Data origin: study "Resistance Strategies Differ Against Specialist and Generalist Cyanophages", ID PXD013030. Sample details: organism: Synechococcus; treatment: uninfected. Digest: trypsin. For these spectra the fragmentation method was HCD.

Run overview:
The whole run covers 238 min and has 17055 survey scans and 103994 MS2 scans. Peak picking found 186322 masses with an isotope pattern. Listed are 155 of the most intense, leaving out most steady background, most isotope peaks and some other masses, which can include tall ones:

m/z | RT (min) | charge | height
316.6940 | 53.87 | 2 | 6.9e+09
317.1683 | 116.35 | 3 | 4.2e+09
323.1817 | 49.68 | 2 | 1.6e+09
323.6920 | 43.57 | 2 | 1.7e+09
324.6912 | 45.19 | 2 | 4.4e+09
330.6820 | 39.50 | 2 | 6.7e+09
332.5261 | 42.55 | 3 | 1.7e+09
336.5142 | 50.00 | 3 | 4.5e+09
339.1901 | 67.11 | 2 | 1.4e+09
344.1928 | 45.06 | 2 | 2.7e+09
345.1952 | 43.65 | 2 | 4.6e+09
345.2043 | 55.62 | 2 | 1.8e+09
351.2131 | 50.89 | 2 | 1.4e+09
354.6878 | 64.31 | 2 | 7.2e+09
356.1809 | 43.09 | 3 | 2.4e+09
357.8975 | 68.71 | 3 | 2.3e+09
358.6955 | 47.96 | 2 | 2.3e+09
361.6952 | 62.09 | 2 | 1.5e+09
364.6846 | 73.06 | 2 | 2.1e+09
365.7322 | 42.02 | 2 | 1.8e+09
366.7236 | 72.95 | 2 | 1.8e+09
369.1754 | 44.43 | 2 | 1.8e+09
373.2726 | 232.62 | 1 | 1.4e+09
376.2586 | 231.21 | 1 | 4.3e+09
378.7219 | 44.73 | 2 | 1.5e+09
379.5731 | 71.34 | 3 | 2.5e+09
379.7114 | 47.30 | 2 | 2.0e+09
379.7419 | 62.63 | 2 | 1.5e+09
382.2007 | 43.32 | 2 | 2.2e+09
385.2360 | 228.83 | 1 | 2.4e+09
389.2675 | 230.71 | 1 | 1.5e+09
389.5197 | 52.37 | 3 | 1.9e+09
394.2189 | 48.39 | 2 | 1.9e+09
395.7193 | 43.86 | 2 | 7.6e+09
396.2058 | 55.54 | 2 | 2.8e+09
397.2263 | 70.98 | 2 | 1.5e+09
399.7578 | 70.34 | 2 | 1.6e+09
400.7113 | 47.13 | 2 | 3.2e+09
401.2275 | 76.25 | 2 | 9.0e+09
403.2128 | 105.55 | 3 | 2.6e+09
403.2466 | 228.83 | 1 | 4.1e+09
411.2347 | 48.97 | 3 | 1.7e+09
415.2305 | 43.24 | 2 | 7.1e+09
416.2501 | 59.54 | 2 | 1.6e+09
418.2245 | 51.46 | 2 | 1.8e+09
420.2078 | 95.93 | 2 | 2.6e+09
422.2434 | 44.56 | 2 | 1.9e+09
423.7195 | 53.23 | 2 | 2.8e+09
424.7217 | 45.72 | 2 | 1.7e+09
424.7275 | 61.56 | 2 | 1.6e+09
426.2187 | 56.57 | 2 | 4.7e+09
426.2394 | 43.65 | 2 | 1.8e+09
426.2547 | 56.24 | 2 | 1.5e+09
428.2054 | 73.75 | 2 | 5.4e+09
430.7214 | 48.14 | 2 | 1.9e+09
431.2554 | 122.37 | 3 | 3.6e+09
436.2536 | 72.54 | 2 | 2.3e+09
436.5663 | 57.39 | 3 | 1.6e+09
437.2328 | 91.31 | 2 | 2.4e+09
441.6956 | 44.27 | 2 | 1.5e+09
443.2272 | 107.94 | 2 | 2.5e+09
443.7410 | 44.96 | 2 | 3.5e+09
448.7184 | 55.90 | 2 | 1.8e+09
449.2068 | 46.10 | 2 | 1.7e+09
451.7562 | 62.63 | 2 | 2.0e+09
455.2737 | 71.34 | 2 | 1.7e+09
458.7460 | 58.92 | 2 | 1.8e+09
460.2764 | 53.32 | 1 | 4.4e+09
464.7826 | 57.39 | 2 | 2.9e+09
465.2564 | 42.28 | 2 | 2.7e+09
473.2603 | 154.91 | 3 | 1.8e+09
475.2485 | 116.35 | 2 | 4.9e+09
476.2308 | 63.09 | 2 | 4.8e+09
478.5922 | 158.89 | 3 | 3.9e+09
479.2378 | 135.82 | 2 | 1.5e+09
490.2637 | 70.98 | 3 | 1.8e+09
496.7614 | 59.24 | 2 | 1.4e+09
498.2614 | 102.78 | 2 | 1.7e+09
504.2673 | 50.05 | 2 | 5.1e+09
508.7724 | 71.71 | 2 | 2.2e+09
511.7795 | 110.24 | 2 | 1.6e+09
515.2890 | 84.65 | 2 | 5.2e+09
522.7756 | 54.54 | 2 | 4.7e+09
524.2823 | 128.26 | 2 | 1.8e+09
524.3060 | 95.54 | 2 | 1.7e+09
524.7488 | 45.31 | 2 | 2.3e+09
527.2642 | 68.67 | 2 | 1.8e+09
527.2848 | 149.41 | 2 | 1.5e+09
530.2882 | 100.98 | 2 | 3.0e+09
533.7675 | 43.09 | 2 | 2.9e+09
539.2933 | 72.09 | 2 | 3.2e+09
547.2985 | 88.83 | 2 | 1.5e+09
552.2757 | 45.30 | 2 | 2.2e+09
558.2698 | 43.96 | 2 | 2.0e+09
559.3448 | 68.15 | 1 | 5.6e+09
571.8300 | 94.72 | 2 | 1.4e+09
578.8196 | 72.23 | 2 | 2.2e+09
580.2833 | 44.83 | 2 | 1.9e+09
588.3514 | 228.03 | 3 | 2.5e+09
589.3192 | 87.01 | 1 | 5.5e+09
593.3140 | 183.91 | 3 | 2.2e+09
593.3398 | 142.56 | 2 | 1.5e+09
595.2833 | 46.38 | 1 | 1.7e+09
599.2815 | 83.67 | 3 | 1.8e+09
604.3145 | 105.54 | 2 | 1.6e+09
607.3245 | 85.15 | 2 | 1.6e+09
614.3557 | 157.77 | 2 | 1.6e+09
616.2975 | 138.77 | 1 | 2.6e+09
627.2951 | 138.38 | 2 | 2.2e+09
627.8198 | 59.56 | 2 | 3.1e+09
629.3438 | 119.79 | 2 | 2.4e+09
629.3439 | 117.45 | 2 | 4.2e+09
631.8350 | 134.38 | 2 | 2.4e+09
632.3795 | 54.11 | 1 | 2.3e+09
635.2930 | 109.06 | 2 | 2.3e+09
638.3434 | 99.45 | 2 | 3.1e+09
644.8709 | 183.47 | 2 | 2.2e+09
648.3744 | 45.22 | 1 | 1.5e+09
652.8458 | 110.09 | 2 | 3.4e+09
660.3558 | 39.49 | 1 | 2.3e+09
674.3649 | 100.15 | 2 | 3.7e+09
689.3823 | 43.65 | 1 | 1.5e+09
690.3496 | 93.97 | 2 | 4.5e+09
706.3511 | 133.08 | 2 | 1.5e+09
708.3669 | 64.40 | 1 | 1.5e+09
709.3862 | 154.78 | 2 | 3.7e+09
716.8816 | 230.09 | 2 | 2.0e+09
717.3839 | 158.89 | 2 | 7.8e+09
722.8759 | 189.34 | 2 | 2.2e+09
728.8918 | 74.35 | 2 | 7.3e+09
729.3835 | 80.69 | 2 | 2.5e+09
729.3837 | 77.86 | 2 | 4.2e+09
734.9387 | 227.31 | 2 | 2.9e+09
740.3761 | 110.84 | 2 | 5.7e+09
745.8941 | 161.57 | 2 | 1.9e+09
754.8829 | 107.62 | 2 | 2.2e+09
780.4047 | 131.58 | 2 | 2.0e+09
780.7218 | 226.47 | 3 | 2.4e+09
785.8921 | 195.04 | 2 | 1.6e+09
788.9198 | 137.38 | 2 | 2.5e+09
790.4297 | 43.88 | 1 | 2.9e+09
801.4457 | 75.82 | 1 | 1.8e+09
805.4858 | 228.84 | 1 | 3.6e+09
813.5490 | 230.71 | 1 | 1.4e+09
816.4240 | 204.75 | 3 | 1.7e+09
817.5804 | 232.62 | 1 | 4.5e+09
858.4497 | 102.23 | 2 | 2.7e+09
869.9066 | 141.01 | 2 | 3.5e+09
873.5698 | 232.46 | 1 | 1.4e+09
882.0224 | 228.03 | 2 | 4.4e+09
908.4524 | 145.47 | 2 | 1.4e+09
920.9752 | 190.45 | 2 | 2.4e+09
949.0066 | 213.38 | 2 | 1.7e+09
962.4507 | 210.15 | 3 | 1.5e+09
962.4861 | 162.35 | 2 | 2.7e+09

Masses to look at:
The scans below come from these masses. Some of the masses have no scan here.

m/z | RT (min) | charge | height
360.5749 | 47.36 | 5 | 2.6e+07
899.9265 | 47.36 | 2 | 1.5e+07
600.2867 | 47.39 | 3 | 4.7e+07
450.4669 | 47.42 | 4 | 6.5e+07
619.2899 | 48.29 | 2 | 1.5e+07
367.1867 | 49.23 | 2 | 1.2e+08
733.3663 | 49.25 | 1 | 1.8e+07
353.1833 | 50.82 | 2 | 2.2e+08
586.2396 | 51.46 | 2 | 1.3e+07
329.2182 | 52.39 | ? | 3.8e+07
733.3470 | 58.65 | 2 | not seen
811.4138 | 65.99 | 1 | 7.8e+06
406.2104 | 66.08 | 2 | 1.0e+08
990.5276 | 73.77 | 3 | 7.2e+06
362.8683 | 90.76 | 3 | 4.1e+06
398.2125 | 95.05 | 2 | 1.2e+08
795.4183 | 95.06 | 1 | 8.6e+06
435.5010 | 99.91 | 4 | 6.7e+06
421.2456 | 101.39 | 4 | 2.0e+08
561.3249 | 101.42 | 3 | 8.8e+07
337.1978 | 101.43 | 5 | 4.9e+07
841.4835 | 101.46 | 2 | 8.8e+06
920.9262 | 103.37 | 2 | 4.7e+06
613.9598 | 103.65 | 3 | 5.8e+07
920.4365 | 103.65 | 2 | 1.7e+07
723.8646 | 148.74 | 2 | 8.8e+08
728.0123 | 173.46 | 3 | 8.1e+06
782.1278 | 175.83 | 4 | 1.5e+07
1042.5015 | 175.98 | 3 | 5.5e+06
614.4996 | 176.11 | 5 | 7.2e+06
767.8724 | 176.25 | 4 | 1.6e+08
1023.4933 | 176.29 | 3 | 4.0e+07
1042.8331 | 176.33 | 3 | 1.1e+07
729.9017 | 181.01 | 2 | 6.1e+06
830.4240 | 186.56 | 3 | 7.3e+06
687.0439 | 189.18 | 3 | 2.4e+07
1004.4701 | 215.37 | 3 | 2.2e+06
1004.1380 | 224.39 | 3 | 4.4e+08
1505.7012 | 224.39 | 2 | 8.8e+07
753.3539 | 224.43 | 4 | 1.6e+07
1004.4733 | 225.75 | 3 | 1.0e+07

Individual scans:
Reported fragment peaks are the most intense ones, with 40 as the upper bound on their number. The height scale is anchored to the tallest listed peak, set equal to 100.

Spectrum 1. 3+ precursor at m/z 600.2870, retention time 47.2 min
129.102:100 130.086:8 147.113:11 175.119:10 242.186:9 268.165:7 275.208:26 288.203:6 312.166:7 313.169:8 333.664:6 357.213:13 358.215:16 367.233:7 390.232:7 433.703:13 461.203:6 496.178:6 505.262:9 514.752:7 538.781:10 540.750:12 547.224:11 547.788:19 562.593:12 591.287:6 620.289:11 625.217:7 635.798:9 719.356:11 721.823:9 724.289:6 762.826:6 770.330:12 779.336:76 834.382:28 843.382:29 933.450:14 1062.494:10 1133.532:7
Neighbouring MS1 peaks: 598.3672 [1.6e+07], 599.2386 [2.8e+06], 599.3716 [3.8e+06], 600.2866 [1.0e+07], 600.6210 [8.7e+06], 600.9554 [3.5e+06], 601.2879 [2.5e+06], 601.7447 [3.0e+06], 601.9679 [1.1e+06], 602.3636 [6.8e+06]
Fragment assignments: 147.113 [y1 +K], 275.208 [y2 +K], 390.232 [y3 +D], 505.262 [y4 +D], 620.289 [y5 +D], 719.356 [y6 +V], 834.382 [y7 +D], 933.450 [y8 +V], 1062.494 [y9 +E], 1133.532 [y10 +A], 635.798 [y11^2+ +H], 721.823 [y13^2+ +GD], 779.336 [y14^2+ +D], 843.382 [y15^2+ +K], 562.593 [y15^3+], 242.186 [b2 +IK], 357.213 [b3 +D], 333.664 [b6^2+ +GDH], 433.703 [b8^2+ +AE], 540.750 [b10^2+ +VD], 762.826 [b14^2+], 129.102 [y1-H2O], 130.086 [y1-NH3], 770.330 [y14-H2O^2+]
Leading candidate: IKDGDHAEVDVDDDKK 99%

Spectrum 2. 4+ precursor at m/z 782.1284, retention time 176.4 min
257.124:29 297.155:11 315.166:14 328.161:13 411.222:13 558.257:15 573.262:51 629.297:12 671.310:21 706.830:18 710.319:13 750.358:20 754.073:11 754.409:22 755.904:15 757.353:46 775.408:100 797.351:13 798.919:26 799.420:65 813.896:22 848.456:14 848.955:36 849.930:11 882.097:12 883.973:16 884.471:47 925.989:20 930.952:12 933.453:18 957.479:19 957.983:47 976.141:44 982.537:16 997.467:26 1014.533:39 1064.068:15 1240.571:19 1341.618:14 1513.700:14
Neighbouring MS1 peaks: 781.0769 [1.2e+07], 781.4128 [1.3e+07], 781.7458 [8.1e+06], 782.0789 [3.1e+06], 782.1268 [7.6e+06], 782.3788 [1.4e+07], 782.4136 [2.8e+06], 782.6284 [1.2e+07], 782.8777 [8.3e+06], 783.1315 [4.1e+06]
Fragment assignments: 573.262 [y5], 710.319 [y6 +H], 797.351 [y7 +S], 997.467 [y9 +LS], 1240.571 [y11 +GW], 1341.618 [y12 +T], 671.310 [y12^2+], 706.830 [y13^2+ +A], 1513.700 [y14 +T], 757.353 [y14^2+], 813.896 [y15^2+ +I], 933.453 [y28^3+], 976.141 [y30^3+ +GA], 257.124 [b3 +[Carbamidomethyl]-AAG], 328.161 [b4 +A], 750.358 [b17^2+], 315.166 [int. AKD]
Leading candidate: [Carbamidomethyl]-AAGAGGGTTAKDELGNAITATGWLSSHPEGDR 35%; else something else 65%

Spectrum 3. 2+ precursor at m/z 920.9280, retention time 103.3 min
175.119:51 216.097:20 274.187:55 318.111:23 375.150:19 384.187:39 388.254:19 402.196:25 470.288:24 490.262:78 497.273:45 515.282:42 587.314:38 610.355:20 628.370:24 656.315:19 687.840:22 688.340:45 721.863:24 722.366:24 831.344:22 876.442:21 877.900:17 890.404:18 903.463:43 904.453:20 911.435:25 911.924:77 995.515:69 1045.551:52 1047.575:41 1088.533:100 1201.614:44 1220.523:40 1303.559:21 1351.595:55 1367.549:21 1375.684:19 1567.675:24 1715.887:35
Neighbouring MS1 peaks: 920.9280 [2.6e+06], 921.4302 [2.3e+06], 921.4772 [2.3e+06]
Fragment assignments: 175.119 [y1 +R], 274.187 [y2 +V], 490.262 [y4 +SE], 1351.595 [b12], 1567.675 [b14 +SE], 911.924 [p-H2O^2+]
Leading candidate: REC[Carbamidomethyl]YATLGEVGN[Deamidated]SEVR 80%; else something else 20%

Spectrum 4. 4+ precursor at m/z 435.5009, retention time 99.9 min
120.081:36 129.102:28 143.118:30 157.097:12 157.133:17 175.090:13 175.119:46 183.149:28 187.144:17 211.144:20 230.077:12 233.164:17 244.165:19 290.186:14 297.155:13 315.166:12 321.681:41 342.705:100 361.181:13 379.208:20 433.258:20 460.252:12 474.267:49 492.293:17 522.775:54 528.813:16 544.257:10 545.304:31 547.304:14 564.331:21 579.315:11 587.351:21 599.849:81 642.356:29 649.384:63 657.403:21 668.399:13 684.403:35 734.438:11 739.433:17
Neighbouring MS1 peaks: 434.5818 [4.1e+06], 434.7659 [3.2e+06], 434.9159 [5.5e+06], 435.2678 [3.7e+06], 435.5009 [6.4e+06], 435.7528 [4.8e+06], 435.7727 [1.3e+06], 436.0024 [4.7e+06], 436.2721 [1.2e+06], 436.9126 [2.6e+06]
Fragment assignments: 175.119 [y1 +R], 528.813 [y8^2+], 564.331 [y9^2+ +A], 599.849 [y10^2+ +A], 649.384 [y11^2+ +V], 433.258 [y11^3+], 734.438 [y13^2+ +GL], 547.304 [y15^3+ +GD], 157.097 [b2 +VG], 129.102 [a2], 230.077 [int. GDG], 379.208 [int. AH[Carbamidomethyl]I], 492.293 [int. AH[Carbamidomethyl]II]
Leading candidate: VGDGLVAAH[Carbamidomethyl]IIARPHR 35%; else VGDGLVAAHIIARPH[Carbamidomethyl]R 35%; else something else 30%

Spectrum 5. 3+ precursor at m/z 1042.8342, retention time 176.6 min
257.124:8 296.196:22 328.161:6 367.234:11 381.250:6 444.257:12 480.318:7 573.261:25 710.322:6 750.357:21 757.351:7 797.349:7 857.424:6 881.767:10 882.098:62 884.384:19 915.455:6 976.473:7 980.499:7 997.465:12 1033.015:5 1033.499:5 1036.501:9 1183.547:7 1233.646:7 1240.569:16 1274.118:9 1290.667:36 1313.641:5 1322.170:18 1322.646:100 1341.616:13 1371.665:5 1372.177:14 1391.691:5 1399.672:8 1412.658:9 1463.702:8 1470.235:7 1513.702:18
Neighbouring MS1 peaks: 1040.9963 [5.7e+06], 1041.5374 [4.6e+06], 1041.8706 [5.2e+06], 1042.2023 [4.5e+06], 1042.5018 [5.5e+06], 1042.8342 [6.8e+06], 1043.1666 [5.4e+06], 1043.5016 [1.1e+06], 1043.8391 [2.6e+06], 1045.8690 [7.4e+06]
Fragment assignments: 573.261 [y5], 710.322 [y6 +H], 797.349 [y7 +S], 884.384 [y8 +S], 997.465 [y9 +L], 1183.547 [y10 +W], 1240.569 [y11 +G], 1341.616 [y12 +T], 1412.658 [y13 +A], 1513.702 [y14 +T], 757.351 [y14^2+], 328.161 [b5], 257.124 [int. AGAG]
Leading candidate: AAGAGGGTTAK[Carboxymethyl]DELGNAITATGWLSSHPEGDR 30%; else something else 70%

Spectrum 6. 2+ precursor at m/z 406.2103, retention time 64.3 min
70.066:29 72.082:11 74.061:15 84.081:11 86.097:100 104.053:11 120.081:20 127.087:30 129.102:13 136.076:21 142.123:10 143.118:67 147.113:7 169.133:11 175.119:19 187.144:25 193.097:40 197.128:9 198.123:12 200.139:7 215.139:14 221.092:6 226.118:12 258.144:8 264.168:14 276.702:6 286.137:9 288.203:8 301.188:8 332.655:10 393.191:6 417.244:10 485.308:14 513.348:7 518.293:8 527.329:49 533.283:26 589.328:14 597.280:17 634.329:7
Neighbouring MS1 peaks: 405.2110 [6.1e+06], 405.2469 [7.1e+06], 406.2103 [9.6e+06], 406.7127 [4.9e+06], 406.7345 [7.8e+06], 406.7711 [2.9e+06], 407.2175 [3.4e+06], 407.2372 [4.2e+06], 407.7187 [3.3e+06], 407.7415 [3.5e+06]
Fragment assignments: 175.119 [y1 +R], 393.191 [y3 +AM[Oxidation]], 597.280 [y5 +GF], 215.139 [b2 +LT], 533.283 [y5-CH4SO], 634.329 [y6-CH4SO], 197.128 [b2-H2O], 187.144 [a2], 74.061 [imm. T], 86.097 [imm. L/I], 104.053 [imm. M], 120.081 [imm. F]
Leading candidate: LTGFAM[Oxidation]R 95%

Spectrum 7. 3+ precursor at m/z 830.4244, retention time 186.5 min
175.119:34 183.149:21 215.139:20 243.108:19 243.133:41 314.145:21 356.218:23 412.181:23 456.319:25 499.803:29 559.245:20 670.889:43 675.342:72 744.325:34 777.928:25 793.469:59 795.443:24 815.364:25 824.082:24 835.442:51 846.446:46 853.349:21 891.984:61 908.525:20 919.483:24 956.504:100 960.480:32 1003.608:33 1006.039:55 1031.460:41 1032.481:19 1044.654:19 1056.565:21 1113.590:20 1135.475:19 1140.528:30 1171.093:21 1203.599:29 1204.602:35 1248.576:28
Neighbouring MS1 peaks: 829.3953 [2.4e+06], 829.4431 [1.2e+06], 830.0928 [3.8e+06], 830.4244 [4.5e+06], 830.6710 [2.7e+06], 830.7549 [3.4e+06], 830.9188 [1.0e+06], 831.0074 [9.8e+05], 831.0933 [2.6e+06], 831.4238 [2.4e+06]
Fragment assignments: 499.803 [y9^2+], 777.928 [y14^2+], 835.442 [y15^2+ +D], 891.984 [y16^2+ +I], 956.504 [y17^2+ +E], 1006.039 [y18^2+ +V], 1056.565 [y19^2+ +T], 1113.590 [y21^2+ +GG], 1171.093 [y22^2+ +N[Deamidated]], 824.082 [p-H2O^3+]
Leading candidate: FN[Deamidated]GGTVEIDVDLNDVRPVGETLK with an M+1 precursor 90%

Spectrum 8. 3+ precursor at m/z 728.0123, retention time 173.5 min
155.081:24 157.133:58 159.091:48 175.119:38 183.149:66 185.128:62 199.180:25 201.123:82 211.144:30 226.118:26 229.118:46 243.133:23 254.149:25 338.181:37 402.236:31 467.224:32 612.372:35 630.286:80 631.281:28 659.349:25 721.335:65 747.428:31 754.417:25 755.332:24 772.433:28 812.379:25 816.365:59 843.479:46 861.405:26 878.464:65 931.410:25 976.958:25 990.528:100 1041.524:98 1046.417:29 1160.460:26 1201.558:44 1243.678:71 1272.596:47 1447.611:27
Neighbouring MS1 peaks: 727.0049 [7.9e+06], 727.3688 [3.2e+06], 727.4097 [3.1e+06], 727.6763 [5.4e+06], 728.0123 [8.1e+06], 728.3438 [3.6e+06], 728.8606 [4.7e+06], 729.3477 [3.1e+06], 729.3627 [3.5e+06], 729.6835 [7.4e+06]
Fragment assignments: 175.119 [y1 +R], 338.181 [y2 +Y], 467.224 [y3 +E], 630.286 [y4 +Y], 816.365 [y5 +W], 1046.417 [y7 +DD], 1160.460 [y8 +N], 1447.611 [y11 +SSL], 976.958 [y16^2+], 229.118 [b2 +VE], 201.123 [a2], 159.091 [imm. W]
Leading candidate: VEGLVHVSSLNDDWYEYR with an M+1 precursor 99%

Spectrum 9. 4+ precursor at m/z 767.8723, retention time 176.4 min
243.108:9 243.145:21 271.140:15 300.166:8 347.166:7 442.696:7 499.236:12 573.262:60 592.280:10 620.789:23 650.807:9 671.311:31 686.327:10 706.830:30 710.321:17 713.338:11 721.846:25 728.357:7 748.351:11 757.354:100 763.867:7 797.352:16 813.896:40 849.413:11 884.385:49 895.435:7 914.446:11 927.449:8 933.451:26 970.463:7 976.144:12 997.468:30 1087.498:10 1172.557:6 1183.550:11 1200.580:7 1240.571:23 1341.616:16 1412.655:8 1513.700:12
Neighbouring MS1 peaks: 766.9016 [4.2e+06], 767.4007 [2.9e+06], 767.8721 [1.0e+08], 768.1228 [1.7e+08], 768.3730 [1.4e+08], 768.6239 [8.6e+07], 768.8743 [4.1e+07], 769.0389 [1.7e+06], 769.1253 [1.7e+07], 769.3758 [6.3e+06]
Fragment assignments: 347.166 [y3 +GDR], 573.262 [y5 +PE], 710.321 [y6 +H], 797.352 [y7 +S], 884.385 [y8 +S], 442.696 [y8^2+], 997.468 [y9 +L], 499.236 [y9^2+], 1183.550 [y10 +W], 592.280 [y10^2+], 1240.571 [y11 +G], 620.789 [y11^2+], 1341.616 [y12 +T], 671.311 [y12^2+], 1412.655 [y13 +A], 706.830 [y13^2+], 1513.700 [y14 +T], 757.354 [y14^2+], 813.896 [y15^2+ +I], 849.413 [y16^2+ +A], 895.435 [y26^3+], 914.446 [y27^3+ +G], 933.451 [y28^3+ +G], 271.140 [b4], 1087.498 [b13], 1200.580 [b14 +L], 686.327 [b16^2+ +GN], 721.846 [b17^2+ +A], 748.351 [y14-H2O^2+], 713.338 [b17-NH3^2+], 243.145 [a4], 243.108 [int. GNA]
Leading candidate: AAGAGGGTTAKDELGNAITATGWLSSHPEGDR 99%

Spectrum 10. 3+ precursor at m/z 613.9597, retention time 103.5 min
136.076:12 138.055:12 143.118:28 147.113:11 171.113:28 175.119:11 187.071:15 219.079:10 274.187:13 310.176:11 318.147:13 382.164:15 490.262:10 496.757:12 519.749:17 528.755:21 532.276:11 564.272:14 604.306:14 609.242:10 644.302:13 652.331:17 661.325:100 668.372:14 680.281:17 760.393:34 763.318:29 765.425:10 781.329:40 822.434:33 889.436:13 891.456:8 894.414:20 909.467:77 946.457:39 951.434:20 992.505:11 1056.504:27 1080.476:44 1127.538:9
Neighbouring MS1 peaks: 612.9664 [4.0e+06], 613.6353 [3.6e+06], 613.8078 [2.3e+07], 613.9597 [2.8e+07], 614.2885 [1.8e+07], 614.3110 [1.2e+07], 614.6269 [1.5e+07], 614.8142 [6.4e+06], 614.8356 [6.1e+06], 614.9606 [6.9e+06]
Fragment assignments: 175.119 [y1 +R], 274.187 [y2 +V], 490.262 [y4 +SE], 604.306 [y5 +N], 661.325 [y6 +G], 760.393 [y7 +V], 889.436 [y8 +E], 946.457 [y9 +G], 609.242 [b4], 680.281 [b5 +A], 781.329 [b6 +T], 894.414 [b7 +L], 951.434 [b8 +G], 1080.476 [b9 +E], 644.302 [y6-NH3], 763.318 [b6-H2O], 382.164 [b6-H2O^2+], 187.071 [int. GE], 136.076 [imm. Y]
Leading candidate: REC[Carbamidomethyl]YATLGEVGNSEVR 99%
Likely interfering peptide: VAM[Oxidation]SGLNDLYK (2+, m/z 613.81): 147.113 [y1], 171.113 [b2], 310.176 [y2], 318.147 [b3], 652.331 [y5], 822.434 [y7], 909.467 [y8], 1056.504 [y9], 1127.538 [y10]

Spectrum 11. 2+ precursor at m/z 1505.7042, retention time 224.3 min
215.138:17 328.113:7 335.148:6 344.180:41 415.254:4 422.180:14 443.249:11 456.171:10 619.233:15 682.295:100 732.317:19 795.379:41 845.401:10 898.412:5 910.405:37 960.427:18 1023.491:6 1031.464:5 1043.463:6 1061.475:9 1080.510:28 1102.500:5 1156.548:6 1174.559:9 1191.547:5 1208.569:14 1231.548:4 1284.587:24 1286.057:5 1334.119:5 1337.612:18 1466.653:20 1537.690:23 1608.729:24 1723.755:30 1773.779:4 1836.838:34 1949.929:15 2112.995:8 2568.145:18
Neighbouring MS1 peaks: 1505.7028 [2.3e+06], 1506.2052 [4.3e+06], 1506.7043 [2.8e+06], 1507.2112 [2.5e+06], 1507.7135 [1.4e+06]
Fragment assignments: 335.148 [y2 +C[Carbamidomethyl]R], 422.180 [y3 +S], 682.295 [y5 +PY], 795.379 [y6 +L], 910.405 [y7 +D], 1023.491 [y8 +I], 1080.510 [y9 +G], 1208.569 [y10 +Q], 1337.612 [y11 +E], 1466.653 [y12 +E], 1537.690 [y13 +A], 1608.729 [y14 +A], 1723.755 [y15 +D], 1836.838 [y16 +L], 1949.929 [y17 +I], 2112.995 [y18 +Y], 2568.145 [y22], 1284.587 [y22^2+], 1334.119 [y23^2+ +V], 215.138 [b2 +TI], 344.180 [b3 +E], 443.249 [b4 +V], 898.412 [b8], 1061.475 [b9 +Y], 1174.559 [b10 +I], 1191.547 [y10-NH3], 1043.463 [b9-H2O], 1156.548 [b10-H2O], 415.254 [a4], 328.113 [int. PDD], 456.171 [int. PDDQ], 619.233 [int. PDDQY], 732.317 [int. PDDQYI]
Leading candidate: TIEVPDDQYILDAAEEQGIDLPYSC[Carbamidomethyl]R 99%

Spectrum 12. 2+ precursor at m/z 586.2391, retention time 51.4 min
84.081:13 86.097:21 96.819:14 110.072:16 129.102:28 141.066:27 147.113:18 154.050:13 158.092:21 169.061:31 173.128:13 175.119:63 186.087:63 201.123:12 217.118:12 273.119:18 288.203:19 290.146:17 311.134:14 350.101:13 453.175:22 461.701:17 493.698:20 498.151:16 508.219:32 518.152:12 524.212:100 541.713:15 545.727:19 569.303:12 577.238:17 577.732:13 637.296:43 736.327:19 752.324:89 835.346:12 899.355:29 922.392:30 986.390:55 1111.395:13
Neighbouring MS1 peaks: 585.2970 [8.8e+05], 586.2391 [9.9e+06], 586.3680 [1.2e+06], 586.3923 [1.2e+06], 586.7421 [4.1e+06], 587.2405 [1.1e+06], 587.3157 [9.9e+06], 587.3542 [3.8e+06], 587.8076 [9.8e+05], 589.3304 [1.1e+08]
Fragment assignments: 175.119 [y1 +R], 290.146 [y2 +D], 453.175 [y3 +M[Dioxidation]], 524.212 [y4 +A], 637.296 [y5 +I], 752.324 [y6 +D], 899.355 [y7 +M[Oxidation]], 986.390 [y8 +S], 493.698 [y8^2+], 186.087 [b2 +AN], 273.119 [b3 +S], 922.392 [y8-CH4SO], 461.701 [y8-CH4SO^2+], 541.713 [y9-H2O^2+], 169.061 [b2-NH3], 518.152 [b5-NH3], 158.092 [a2], 577.238 [p-H2O^2+], 350.101 [int. SM[Oxidation]D], 86.097 [imm. L/I]
Leading candidate: ANSM[Oxidation]DIAM[Dioxidation]DR 90%

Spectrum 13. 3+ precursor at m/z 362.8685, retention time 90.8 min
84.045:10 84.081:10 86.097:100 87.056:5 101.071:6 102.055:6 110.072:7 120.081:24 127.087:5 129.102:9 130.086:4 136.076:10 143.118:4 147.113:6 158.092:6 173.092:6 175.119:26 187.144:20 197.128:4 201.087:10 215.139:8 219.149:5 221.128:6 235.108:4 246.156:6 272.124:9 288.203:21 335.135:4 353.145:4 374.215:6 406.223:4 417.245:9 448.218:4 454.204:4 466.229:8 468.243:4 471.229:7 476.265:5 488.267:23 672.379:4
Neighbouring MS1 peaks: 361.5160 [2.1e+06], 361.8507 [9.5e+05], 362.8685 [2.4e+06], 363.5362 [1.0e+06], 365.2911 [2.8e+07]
Fragment assignments: 175.119 [y1 +R], 246.156 [y2 +A], 374.215 [y3 +Q], 672.379 [y6 +AIN], 215.139 [b2 +TI], 158.092 [y1-NH3], 471.229 [y4-NH3], 197.128 [b2-H2O], 468.243 [b5-H2O], 187.144 [a2], 173.092 [int. AE-CO], 201.087 [int. AE], 272.124 [int. AEA], 84.045 [imm. E-H2O], 86.097 [imm. L/I], 87.056 [imm. N], 101.071 [imm. Q], 102.055 [imm. E]
Leading candidate: TIAEAINQAR 99%

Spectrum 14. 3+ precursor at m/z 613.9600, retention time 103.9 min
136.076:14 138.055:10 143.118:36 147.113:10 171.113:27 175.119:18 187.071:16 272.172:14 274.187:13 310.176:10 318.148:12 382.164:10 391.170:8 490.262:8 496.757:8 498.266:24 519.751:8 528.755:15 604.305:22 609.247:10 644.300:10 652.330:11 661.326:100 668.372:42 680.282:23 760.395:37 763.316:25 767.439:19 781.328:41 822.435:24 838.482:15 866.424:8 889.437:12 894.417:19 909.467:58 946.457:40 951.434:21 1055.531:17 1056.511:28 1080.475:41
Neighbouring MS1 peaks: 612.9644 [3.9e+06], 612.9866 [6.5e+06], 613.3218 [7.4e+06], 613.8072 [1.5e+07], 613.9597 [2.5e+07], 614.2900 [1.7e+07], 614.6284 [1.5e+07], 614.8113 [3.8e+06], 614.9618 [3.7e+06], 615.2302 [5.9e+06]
The same precursor as scan 10 and at about the same time. Shared peaks include that scan's y1, y2, y4, y5, y6, y7, y8 and y9.
Fragment assignments: 175.119 [y1 +R], 274.187 [y2 +V], 490.262 [y4 +SE], 604.305 [y5 +N], 661.326 [y6 +G], 760.395 [y7 +V], 889.437 [y8 +E], 946.457 [y9 +G], 609.247 [b4], 680.282 [b5 +A], 781.328 [b6 +T], 391.170 [b6^2+], 894.417 [b7 +L], 951.434 [b8 +G], 1080.475 [b9 +E], 644.300 [y6-NH3], 763.316 [b6-H2O], 382.164 [b6-H2O^2+], 866.424 [a7], 187.071 [int. GE], 136.076 [imm. Y]
Leading candidate: REC[Carbamidomethyl]YATLGEVGNSEVR 99%
Likely interfering peptide: VAM[Oxidation]SGLNDLYK (2+, m/z 613.80): 147.113 [y1], 171.113 [b2], 310.176 [y2], 318.148 [b3], 652.330 [y5], 822.435 [y7], 909.467 [y8]

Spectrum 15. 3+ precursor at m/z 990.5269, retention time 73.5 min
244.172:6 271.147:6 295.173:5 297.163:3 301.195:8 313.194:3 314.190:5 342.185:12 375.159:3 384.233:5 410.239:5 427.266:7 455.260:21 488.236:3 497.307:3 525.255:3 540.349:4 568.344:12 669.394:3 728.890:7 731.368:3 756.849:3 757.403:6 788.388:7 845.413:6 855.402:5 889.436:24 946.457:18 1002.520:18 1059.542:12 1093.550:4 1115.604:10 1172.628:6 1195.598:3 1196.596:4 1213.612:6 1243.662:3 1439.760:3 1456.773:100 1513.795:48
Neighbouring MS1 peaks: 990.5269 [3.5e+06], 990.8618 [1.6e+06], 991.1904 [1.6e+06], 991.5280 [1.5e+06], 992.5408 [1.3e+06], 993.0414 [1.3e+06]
Fragment assignments: nothing assigned
Leading candidate: no peptide assigned

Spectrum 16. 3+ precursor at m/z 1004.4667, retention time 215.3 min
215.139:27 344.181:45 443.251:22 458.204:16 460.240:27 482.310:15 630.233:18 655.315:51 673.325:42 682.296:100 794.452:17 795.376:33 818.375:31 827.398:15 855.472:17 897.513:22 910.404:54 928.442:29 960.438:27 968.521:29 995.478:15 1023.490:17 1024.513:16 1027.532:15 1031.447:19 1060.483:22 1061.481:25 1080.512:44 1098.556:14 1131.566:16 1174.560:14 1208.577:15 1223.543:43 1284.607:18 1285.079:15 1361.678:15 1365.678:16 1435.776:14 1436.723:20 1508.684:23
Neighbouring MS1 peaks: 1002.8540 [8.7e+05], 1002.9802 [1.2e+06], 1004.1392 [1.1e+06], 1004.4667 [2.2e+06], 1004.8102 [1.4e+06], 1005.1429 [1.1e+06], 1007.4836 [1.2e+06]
Fragment assignments: 682.296 [y5], 795.376 [y6 +L], 910.404 [y7 +D], 1023.490 [y8 +I], 1080.512 [y9 +G], 1208.577 [y10 +Q], 215.139 [b2 +TI], 344.181 [b3 +E], 443.251 [b4 +V], 1061.481 [b9], 1174.560 [b10 +I]
Leading candidate: TIEVPDDQYILDAAEEQGIDLPYSC[Carbamidomethyl]R with an M+1 precursor 65%; else something else 35%

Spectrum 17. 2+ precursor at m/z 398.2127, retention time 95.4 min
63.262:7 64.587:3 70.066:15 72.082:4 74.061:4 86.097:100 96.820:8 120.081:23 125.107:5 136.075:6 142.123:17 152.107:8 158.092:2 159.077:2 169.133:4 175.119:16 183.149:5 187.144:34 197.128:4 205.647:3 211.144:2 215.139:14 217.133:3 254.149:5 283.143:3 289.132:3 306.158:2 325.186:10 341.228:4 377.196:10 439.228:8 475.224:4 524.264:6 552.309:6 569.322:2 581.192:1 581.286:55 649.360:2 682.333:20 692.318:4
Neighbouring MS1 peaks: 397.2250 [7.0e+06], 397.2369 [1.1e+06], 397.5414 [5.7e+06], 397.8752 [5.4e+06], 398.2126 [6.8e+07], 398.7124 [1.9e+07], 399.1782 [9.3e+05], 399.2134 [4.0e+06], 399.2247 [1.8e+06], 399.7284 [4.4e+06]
Compared with scan 6, this peptide measures about 16.00 Da lighter. Shared peaks include that scan's b2 and y1. Shifted by that mass: scan 6's y3 to 377.196, y5 to 581.286.
Fragment assignments: 175.119 [y1 +R], 306.158 [y2 +M], 377.196 [y3 +A], 524.264 [y4 +F], 581.286 [y5 +G], 682.333 [y6 +T], 215.139 [b2 +LT], 158.092 [y1-NH3], 289.132 [y2-NH3], 197.128 [b2-H2O], 254.149 [b3-H2O], 187.144 [a2], 159.077 [int. TG], 74.061 [imm. T], 86.097 [imm. L/I], 120.081 [imm. F]
Leading candidate: LTGFAMR 99%

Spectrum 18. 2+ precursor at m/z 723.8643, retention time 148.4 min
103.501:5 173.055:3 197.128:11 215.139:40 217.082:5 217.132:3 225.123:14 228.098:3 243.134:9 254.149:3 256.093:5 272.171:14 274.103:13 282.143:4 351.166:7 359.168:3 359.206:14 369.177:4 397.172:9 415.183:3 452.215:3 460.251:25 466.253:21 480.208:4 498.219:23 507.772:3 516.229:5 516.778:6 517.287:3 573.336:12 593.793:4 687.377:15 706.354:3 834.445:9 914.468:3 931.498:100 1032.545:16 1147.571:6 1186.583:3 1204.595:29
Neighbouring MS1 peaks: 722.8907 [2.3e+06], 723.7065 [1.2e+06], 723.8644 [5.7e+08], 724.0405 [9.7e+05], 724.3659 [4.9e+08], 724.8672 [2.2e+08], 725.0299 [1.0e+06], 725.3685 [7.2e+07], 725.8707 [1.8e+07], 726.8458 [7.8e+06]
Fragment assignments: 272.171 [y2 +PR], 359.206 [y3 +S], 460.251 [y4 +T], 573.336 [y5 +I], 687.377 [y6 +N], 834.445 [y7 +F], 931.498 [y8 +P], 466.253 [y8^2+], 1032.545 [y9 +T], 516.778 [y9^2+], 1147.571 [y10 +D], 1204.595 [y11 +G], 243.134 [b2 +EL], 415.183 [b4 +GD], 516.229 [b5 +T], 914.468 [y8-NH3], 507.772 [y9-H2O^2+], 1186.583 [y11-H2O], 593.793 [y11-H2O^2+], 225.123 [b2-H2O], 282.143 [b3-H2O], 397.172 [b4-H2O], 498.219 [b5-H2O], 215.139 [a2], 173.055 [int. GD], 217.082 [int. DT], 256.093 [int. GDT-H2O], 274.103 [int. GDT], 359.168 [int. PFN]
Leading candidate: ELGDTPFNITSPR 99%

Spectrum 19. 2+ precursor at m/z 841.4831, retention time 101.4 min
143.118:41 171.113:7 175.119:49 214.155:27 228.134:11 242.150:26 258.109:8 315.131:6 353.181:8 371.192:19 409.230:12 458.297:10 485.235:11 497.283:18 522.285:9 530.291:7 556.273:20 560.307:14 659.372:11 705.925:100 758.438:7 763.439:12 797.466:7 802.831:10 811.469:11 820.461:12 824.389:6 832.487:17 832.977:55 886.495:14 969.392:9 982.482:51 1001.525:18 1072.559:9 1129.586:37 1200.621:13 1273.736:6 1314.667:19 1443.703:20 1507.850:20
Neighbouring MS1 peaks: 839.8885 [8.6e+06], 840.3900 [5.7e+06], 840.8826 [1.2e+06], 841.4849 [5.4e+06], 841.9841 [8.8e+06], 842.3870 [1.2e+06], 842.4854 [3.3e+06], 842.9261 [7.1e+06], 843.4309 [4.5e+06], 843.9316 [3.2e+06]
Fragment assignments: 175.119 [y1 +R], 409.230 [y3 +PH], 705.925 [y13^2+], 763.439 [y14^2+ +D], 1273.736 [b13], 1507.850 [b15 +PH], 832.977 [p-NH3^2+], 242.150 [int. VAA]
Leading candidate: VGDGLVAAHIIARPHR 90%

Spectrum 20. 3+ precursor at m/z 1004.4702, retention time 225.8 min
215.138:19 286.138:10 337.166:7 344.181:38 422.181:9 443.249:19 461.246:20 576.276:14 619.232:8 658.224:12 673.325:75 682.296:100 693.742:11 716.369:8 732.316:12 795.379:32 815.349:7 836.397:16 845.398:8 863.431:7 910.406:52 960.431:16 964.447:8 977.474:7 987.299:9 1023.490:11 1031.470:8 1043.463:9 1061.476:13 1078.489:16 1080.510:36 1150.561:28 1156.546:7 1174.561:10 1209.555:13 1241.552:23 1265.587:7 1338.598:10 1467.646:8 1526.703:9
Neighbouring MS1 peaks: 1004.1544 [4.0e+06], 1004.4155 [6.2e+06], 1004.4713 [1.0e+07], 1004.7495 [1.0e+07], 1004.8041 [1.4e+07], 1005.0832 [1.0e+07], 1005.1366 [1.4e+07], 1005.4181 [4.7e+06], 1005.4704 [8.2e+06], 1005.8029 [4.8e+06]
Against scan 11, this peptide measures about 0.99 Da heavier. Shared peaks include scan 11's b9, b10, y3, y5, y6, y7, y8 and y9. Moved by the same mass: that scan's y10 to 1209.555, y11 to 1338.598, y12 to 1467.646.
Fragment assignments: 422.181 [y3 +SC[Carbamidomethyl]R], 682.296 [y5 +PY], 795.379 [y6 +L], 910.406 [y7 +D], 1023.490 [y8 +I], 1080.510 [y9 +G], 1209.555 [y10 +Q[Deamidated]], 1338.598 [y11 +E], 1467.646 [y12 +E], 215.138 [b2 +TI], 344.181 [b3 +E], 443.249 [b4 +V], 1061.476 [b9], 1174.561 [b10 +I], 1043.463 [b9-H2O], 1156.546 [b10-H2O], 286.138 [int. GID], 619.232 [int. PDDQY], 732.316 [int. PDDQYI]
Leading candidate: TIEVPDDQYILDAAEEQ[Deamidated]GIDLPYSC[Carbamidomethyl]R 98%

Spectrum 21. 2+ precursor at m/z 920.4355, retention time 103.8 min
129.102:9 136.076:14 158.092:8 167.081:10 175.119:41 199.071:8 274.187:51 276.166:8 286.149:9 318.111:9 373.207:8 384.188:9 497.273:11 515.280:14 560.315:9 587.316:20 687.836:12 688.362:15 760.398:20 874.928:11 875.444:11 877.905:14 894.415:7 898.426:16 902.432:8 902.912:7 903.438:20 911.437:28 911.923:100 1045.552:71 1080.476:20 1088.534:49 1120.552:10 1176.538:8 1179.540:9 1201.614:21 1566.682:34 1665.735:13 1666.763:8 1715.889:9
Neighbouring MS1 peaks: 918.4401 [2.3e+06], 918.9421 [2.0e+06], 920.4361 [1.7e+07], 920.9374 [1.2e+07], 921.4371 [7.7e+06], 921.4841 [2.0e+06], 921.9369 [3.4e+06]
Same neutral mass as scan 10, at another charge and at about the same time. Recurring here: that scan's b7, b9, y1, y2 and y7.
Fragment assignments: 175.119 [y1 +R], 274.187 [y2 +V], 760.398 [y7], 286.149 [b2 +RE], 894.415 [b7], 1080.476 [b9 +GE], 1179.540 [b10 +V], 1566.682 [b14], 1665.735 [b15 +V], 158.092 [y1-NH3], 1666.763 [y15-NH3], 911.437 [p-H2O^2+], 911.923 [p-NH3^2+], 136.076 [imm. Y]
Leading candidate: REC[Carbamidomethyl]YATLGEVGNSEVR 90%

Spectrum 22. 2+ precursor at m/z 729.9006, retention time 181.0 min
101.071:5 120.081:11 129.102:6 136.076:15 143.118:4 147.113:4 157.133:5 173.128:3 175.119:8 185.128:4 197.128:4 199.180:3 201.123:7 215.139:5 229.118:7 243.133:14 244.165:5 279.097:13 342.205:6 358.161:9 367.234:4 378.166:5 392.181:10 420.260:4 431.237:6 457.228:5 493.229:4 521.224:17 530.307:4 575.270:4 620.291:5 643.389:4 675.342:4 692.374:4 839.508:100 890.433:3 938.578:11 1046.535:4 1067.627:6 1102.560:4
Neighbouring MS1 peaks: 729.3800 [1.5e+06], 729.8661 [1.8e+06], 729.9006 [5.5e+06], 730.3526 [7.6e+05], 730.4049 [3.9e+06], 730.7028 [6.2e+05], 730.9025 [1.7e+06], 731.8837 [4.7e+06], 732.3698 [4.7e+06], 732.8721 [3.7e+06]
Fragment assignments: 175.119 [y1 +R], 431.237 [y4 +AQG], 530.307 [y5 +V], 643.389 [y6 +L], 839.508 [y8 +PV], 420.260 [y8^2+], 938.578 [y9 +V], 1067.627 [y10 +E], 279.097 [b2 +YD], 392.181 [b3 +L], 521.224 [b4 +E], 620.291 [b5 +V], 493.229 [a4], 197.128 [int. VP], 201.123 [int. DL-CO], 215.139 [int. LE-CO], 229.118 [int. DL], 243.133 [int. LE], 358.161 [int. DLE], 457.228 [int. DLEV], 101.071 [imm. Q], 136.076 [imm. Y]
Leading candidate: YDLEVPVLVAQGR 99%

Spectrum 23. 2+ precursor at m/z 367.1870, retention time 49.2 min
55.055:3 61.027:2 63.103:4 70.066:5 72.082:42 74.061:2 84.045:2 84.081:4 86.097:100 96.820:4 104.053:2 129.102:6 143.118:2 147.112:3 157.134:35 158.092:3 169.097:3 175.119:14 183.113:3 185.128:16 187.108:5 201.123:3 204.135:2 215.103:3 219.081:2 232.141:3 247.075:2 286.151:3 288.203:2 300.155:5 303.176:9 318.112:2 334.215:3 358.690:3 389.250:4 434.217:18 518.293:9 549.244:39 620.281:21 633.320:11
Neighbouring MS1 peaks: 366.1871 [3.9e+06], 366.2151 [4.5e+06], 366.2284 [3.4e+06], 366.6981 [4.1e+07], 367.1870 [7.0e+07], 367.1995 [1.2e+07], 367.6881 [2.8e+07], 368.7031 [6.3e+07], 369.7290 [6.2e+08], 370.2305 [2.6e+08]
Fragment assignments: 175.119 [y1 +R], 232.141 [y2 +G], 303.176 [y3 +A], 434.217 [y4 +M], 549.244 [y5 +D], 620.281 [y6 +A], 185.128 [b2 +LA], 300.155 [b3 +D], 158.092 [y1-NH3], 286.151 [y3-NH3], 157.134 [a2], 219.081 [int. DM-CO], 247.075 [int. DM], 318.112 [int. ADM], 86.097 [imm. L/I], 104.053 [imm. M]
Leading candidate: LADMAGR 99%

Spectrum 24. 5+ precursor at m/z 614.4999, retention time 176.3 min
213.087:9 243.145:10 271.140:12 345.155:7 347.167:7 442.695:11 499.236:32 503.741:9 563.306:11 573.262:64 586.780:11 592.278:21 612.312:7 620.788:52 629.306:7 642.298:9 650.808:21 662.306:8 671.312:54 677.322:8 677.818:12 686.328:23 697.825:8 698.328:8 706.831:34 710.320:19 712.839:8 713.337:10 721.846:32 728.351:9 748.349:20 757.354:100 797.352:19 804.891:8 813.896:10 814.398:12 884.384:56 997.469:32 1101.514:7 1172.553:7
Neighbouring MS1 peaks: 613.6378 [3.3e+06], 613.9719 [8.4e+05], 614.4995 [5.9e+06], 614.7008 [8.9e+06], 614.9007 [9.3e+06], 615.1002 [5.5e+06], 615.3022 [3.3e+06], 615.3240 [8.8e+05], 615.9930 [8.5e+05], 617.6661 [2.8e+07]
The same neutral mass as scan 9, in a different charge state and at about the same time. The peaks in common include that scan's y9, y9^2+, y10^2+, y11^2+, y12^2+, y13^2+, y14^2+ and y15^2+.
Fragment assignments: 347.167 [y3 +GDR], 573.262 [y5 +PE], 710.320 [y6 +H], 797.352 [y7 +S], 884.384 [y8 +S], 442.695 [y8^2+], 997.469 [y9 +L], 499.236 [y9^2+], 592.278 [y10^2+ +W], 620.788 [y11^2+ +G], 671.312 [y12^2+ +T], 706.831 [y13^2+ +A], 757.354 [y14^2+ +T], 813.896 [y15^2+ +I], 271.140 [b4], 629.306 [b15^2+], 686.328 [b16^2+ +N], 721.846 [b17^2+ +A], 662.306 [y12-H2O^2+], 697.825 [y13-H2O^2+], 748.349 [y14-H2O^2+], 804.891 [y15-H2O^2+], 677.322 [b16-H2O^2+], 677.818 [b16-NH3^2+], 712.839 [b17-H2O^2+], 713.337 [b17-NH3^2+], 243.145 [a4], 345.155 [int. TGW], 698.328 [y13-H2O^2+ isotope], 814.398 [y15^2+ isotope]
Leading candidate: AAGAGGGTTAKDELGNAITATGWLSSHPEGDR 90%

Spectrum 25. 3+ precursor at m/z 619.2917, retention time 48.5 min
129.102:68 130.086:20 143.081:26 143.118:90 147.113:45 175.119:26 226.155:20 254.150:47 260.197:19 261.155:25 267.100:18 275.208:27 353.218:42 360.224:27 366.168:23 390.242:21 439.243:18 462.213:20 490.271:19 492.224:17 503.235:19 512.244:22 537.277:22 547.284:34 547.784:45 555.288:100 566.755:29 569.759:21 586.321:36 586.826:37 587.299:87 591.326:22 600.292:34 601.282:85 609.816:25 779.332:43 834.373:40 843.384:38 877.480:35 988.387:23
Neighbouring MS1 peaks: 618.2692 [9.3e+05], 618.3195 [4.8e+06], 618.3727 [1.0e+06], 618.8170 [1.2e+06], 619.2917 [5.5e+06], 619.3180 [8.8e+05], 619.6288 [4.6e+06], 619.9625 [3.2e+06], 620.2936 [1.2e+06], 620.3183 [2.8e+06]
Fragment assignments: 147.113 [y1 +K], 275.208 [y2 +K], 390.242 [y3 +D], 834.373 [y7], 779.332 [y14^2+], 843.384 [y15^2+ +K], 462.213 [b8^2+], 129.102 [y1-H2O], 130.086 [y1-NH3], 503.235 [b9-NH3^2+], 143.118 [a1]
Leading candidate: [Carbamidomethyl]-IKDGDHAEVDVDDDKK 30%; else something else 70%

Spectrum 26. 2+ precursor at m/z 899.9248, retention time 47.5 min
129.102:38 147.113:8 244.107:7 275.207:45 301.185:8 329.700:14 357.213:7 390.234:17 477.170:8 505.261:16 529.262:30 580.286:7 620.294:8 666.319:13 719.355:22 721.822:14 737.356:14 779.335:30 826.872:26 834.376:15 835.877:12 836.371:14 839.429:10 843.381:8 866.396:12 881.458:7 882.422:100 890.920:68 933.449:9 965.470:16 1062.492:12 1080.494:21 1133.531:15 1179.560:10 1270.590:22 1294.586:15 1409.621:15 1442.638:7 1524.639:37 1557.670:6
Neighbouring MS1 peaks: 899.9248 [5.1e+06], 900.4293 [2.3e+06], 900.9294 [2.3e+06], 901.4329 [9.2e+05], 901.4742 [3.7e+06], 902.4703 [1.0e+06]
The same neutral mass as scan 1, at another charge and at about the same time. The peaks in common include that scan's y6, y7, y8, y9, y10, y13^2+, y14^2+ and y15^2+.
Fragment assignments: 147.113 [y1 +K], 275.207 [y2 +K], 390.234 [y3 +D], 505.261 [y4 +D], 719.355 [y6 +VD], 834.376 [y7 +D], 933.449 [y8 +V], 1062.492 [y9 +E], 1133.531 [y10 +A], 1270.590 [y11 +H], 1442.638 [y13 +GD], 721.822 [y13^2+], 1557.670 [y14 +D], 779.335 [y14^2+], 843.381 [y15^2+ +K], 357.213 [b3 +IKD], 529.262 [b5 +GD], 666.319 [b6 +H], 737.356 [b7 +A], 866.396 [b8 +E], 965.470 [b9 +V], 1080.494 [b10 +D], 1179.560 [b11 +V], 1294.586 [b12 +D], 1409.621 [b13 +D], 1524.639 [b14 +D], 826.872 [b15^2+ +K], 129.102 [y1-H2O], 890.920 [p-H2O^2+]
Leading candidate: IKDGDHAEVDVDDDKK 99%

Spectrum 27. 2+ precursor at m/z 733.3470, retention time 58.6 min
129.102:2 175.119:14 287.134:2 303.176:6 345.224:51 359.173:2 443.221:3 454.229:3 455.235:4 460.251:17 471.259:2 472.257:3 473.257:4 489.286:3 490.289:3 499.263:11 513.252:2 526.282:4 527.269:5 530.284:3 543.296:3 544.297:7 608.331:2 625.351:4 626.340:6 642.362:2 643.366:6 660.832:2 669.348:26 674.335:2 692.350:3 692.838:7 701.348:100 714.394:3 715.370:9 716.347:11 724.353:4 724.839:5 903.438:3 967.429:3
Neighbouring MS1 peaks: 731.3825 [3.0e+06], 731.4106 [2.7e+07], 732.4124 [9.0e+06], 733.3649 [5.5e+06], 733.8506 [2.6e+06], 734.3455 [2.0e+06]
Fragment assignments: 175.119 [y1 +R], 303.176 [y2 +Q], 692.350 [y5 +LM[Oxidation]E], 967.429 [y8 +M[Oxidation]GA], 499.263 [b4], 674.335 [y5-H2O], 903.438 [y8-CH4SO], 701.348 [p-CH4SO^2+], 724.353 [p-H2O^2+], 724.839 [p-NH3^2+]
Leading candidate: RLNDM[Oxidation]GALM[Oxidation]EQR 90%

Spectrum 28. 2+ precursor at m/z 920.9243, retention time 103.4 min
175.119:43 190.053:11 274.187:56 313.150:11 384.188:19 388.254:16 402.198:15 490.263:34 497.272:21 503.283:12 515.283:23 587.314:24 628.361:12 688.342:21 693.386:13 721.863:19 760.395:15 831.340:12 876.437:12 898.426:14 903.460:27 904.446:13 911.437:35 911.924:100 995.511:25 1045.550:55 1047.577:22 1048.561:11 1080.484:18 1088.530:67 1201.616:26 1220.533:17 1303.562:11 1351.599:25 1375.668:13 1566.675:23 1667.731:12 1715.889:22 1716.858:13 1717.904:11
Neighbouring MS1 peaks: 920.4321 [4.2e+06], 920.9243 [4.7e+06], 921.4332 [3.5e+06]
Against scan 14, this peptide measures about 0.98 Da heavier. Recurring here: scan 14's b9, y1, y2 and y4.
Fragment assignments: 175.119 [y1 +R], 274.187 [y2 +V], 490.263 [y4 +SE], 1080.484 [b9], 1351.599 [b12 +VGN[Deamidated]], 1667.731 [y15-NH3], 911.924 [p-H2O^2+]
Leading candidate: REC[Carbamidomethyl]YATLGEVGN[Deamidated]SEVR 55%; else REC[Carbamidomethyl]YATLGEVGNSEVR with an M+1 precursor 5%; else something else 40%

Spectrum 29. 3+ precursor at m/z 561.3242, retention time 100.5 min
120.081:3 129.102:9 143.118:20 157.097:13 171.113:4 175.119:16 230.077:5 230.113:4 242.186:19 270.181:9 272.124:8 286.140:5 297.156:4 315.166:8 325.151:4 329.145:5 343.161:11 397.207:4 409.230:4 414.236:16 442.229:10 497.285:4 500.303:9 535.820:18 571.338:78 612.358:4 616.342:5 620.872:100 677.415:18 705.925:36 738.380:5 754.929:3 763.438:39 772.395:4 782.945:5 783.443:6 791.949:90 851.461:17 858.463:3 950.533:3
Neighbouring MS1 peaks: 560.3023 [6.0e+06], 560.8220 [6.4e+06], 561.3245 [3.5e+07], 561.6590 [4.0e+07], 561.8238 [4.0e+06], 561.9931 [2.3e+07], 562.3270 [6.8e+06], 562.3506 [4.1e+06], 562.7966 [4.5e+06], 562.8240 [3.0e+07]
The same neutral mass as scan 19, in a different charge state. The peaks in common include scan 19's y1, y3, y13^2+ and y14^2+.
Fragment assignments: 175.119 [y1 +R], 409.230 [y3 +PH], 500.303 [y8^2+], 535.820 [y9^2+ +A], 571.338 [y10^2+ +A], 620.872 [y11^2+ +V], 677.415 [y12^2+ +L], 705.925 [y13^2+ +G], 763.438 [y14^2+ +D], 791.949 [y15^2+ +G], 157.097 [b2 +VG], 272.124 [b3 +D], 329.145 [b4 +G], 442.229 [b5 +L], 612.358 [y11-NH3^2+], 754.929 [y14-NH3^2+], 782.945 [y15-H2O^2+], 783.443 [y15-NH3^2+], 129.102 [a2], 414.236 [a5], 143.118 [int. GL-CO], 171.113 [int. GL], 230.077 [int. GDG], 270.181 [int. GLV], 286.140 [int. DGL], 343.161 [int. GDGL]
Leading candidate: VGDGLVAAHIIARPHR 99%

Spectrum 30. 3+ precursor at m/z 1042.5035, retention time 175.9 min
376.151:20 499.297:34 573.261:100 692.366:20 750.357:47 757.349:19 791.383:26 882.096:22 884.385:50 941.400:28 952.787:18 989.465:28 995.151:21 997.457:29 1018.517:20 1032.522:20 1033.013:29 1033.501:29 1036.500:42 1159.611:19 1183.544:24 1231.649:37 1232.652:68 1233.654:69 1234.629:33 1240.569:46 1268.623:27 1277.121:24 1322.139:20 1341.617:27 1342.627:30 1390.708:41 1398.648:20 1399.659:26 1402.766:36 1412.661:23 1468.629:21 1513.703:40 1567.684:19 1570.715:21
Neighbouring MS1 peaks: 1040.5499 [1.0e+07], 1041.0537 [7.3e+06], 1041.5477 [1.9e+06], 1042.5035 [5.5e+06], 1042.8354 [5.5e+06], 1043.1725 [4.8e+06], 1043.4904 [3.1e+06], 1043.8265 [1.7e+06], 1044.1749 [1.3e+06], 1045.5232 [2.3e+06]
Fragment assignments: 573.261 [y5], 884.385 [y8 +SSH], 997.457 [y9 +L], 1183.544 [y10 +W], 1240.569 [y11 +G], 1341.617 [y12 +T], 1412.661 [y13 +A], 1513.703 [y14 +T], 757.349 [y14^2+], 1342.627 [y26^2+], 1399.659 [y28^2+ +GG], 750.357 [b17^2+], 1277.121 [b27^2+], 1268.623 [b27-NH3^2+], 1036.500 [p-H2O^3+]
Leading candidate: [Carbamidomethyl]-AAGAGGGTTAKDELGNAITATGWLSSHPEGDR 20%; else AAGAGGGTTAK[Carbamidomethyl]DELGNAITATGWLSSHPEGDR 10%; else something else 70%

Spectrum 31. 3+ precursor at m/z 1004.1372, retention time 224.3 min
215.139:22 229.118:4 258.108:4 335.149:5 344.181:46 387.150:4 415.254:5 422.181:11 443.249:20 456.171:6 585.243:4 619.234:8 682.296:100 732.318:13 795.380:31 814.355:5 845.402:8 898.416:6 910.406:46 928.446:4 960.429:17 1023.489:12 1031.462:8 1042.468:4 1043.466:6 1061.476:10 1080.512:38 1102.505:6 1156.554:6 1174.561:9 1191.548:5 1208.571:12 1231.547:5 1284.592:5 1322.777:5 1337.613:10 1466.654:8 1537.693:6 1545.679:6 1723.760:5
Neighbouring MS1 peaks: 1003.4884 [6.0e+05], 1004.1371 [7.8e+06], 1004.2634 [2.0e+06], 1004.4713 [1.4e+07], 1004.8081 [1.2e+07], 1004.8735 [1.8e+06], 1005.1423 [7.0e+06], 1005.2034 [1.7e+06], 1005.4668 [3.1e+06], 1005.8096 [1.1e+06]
Same neutral mass as scan 11, at another charge and at about the same time. Recurring here: scan 11's y7, y8, y9, y10, y11, y12, y13 and y15.
Fragment assignments: 335.149 [y2 +C[Carbamidomethyl]R], 422.181 [y3 +S], 585.243 [y4 +Y], 682.296 [y5 +P], 795.380 [y6 +L], 910.406 [y7 +D], 1023.489 [y8 +I], 1080.512 [y9 +G], 1208.571 [y10 +Q], 1337.613 [y11 +E], 1466.654 [y12 +E], 1537.693 [y13 +A], 1723.760 [y15 +DA], 215.139 [b2 +TI], 344.181 [b3 +E], 443.249 [b4 +V], 898.416 [b8], 1061.476 [b9 +Y], 1174.561 [b10 +I], 1191.548 [y10-NH3], 1043.466 [b9-H2O], 1156.554 [b10-H2O], 415.254 [a4], 229.118 [int. EV], 258.108 [int. EQ], 387.150 [int. EEQ], 456.171 [int. PDDQ], 619.234 [int. PDDQY], 732.318 [int. PDDQYI]
Leading candidate: TIEVPDDQYILDAAEEQGIDLPYSC[Carbamidomethyl]R 99%

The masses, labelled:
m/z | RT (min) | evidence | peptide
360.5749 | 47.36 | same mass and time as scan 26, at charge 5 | IKDGDHAEVDVDDDKK
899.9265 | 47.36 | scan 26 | IKDGDHAEVDVDDDKK
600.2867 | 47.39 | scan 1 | IKDGDHAEVDVDDDKK
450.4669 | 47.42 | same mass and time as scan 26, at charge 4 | IKDGDHAEVDVDDDKK
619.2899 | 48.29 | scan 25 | [Carbamidomethyl]-IKDGDHAEVDVDDDKK (only a guess)
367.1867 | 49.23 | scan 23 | LADMAGR
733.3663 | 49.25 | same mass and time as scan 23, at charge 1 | LADMAGR
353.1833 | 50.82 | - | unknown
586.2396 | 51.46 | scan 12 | ANSM[Oxidation]DIAM[Dioxidation]DR
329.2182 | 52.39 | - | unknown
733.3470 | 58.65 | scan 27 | RLNDM[Oxidation]GALM[Oxidation]EQR
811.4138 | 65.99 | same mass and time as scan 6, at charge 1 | LTGFAM[Oxidation]R
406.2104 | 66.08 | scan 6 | LTGFAM[Oxidation]R
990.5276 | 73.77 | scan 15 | unknown
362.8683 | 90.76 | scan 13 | TIAEAINQAR
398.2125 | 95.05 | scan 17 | LTGFAMR
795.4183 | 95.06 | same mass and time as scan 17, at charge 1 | LTGFAMR
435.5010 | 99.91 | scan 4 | VGDGLVAAH[Carbamidomethyl]IIARPHR (only a guess)
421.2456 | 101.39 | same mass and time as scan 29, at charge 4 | VGDGLVAAHIIARPHR
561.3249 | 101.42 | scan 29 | VGDGLVAAHIIARPHR
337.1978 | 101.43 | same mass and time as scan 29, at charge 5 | VGDGLVAAHIIARPHR
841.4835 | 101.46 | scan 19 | VGDGLVAAHIIARPHR
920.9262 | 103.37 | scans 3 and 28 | REC[Carbamidomethyl]YATLGEVGN[Deamidated]SEVR (uncertain)
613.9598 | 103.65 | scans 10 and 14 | REC[Carbamidomethyl]YATLGEVGNSEVR
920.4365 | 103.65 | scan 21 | REC[Carbamidomethyl]YATLGEVGNSEVR
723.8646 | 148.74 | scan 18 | ELGDTPFNITSPR
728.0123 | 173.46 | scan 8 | VEGLVHVSSLNDDWYEYR with an M+1 precursor
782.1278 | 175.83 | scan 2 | [Carbamidomethyl]-AAGAGGGTTAKDELGNAITATGWLSSHPEGDR (only a guess)
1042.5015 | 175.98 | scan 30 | [Carbamidomethyl]-AAGAGGGTTAKDELGNAITATGWLSSHPEGDR (only a guess)
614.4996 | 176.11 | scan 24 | AAGAGGGTTAKDELGNAITATGWLSSHPEGDR
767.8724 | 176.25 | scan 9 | AAGAGGGTTAKDELGNAITATGWLSSHPEGDR
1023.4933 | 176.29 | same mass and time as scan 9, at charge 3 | AAGAGGGTTAKDELGNAITATGWLSSHPEGDR
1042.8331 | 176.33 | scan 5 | AAGAGGGTTAK[Carboxymethyl]DELGNAITATGWLSSHPEGDR (only a guess)
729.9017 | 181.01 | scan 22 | YDLEVPVLVAQGR
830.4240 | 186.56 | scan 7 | FN[Deamidated]GGTVEIDVDLNDVRPVGETLK with an M+1 precursor
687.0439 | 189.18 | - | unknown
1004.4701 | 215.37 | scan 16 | TIEVPDDQYILDAAEEQGIDLPYSC[Carbamidomethyl]R with an M+1 precursor (uncertain)
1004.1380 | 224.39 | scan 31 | TIEVPDDQYILDAAEEQGIDLPYSC[Carbamidomethyl]R
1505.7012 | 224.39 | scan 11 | TIEVPDDQYILDAAEEQGIDLPYSC[Carbamidomethyl]R
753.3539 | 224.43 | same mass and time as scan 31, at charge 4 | TIEVPDDQYILDAAEEQGIDLPYSC[Carbamidomethyl]R
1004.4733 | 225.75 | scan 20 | TIEVPDDQYILDAAEEQ[Deamidated]GIDLPYSC[Carbamidomethyl]R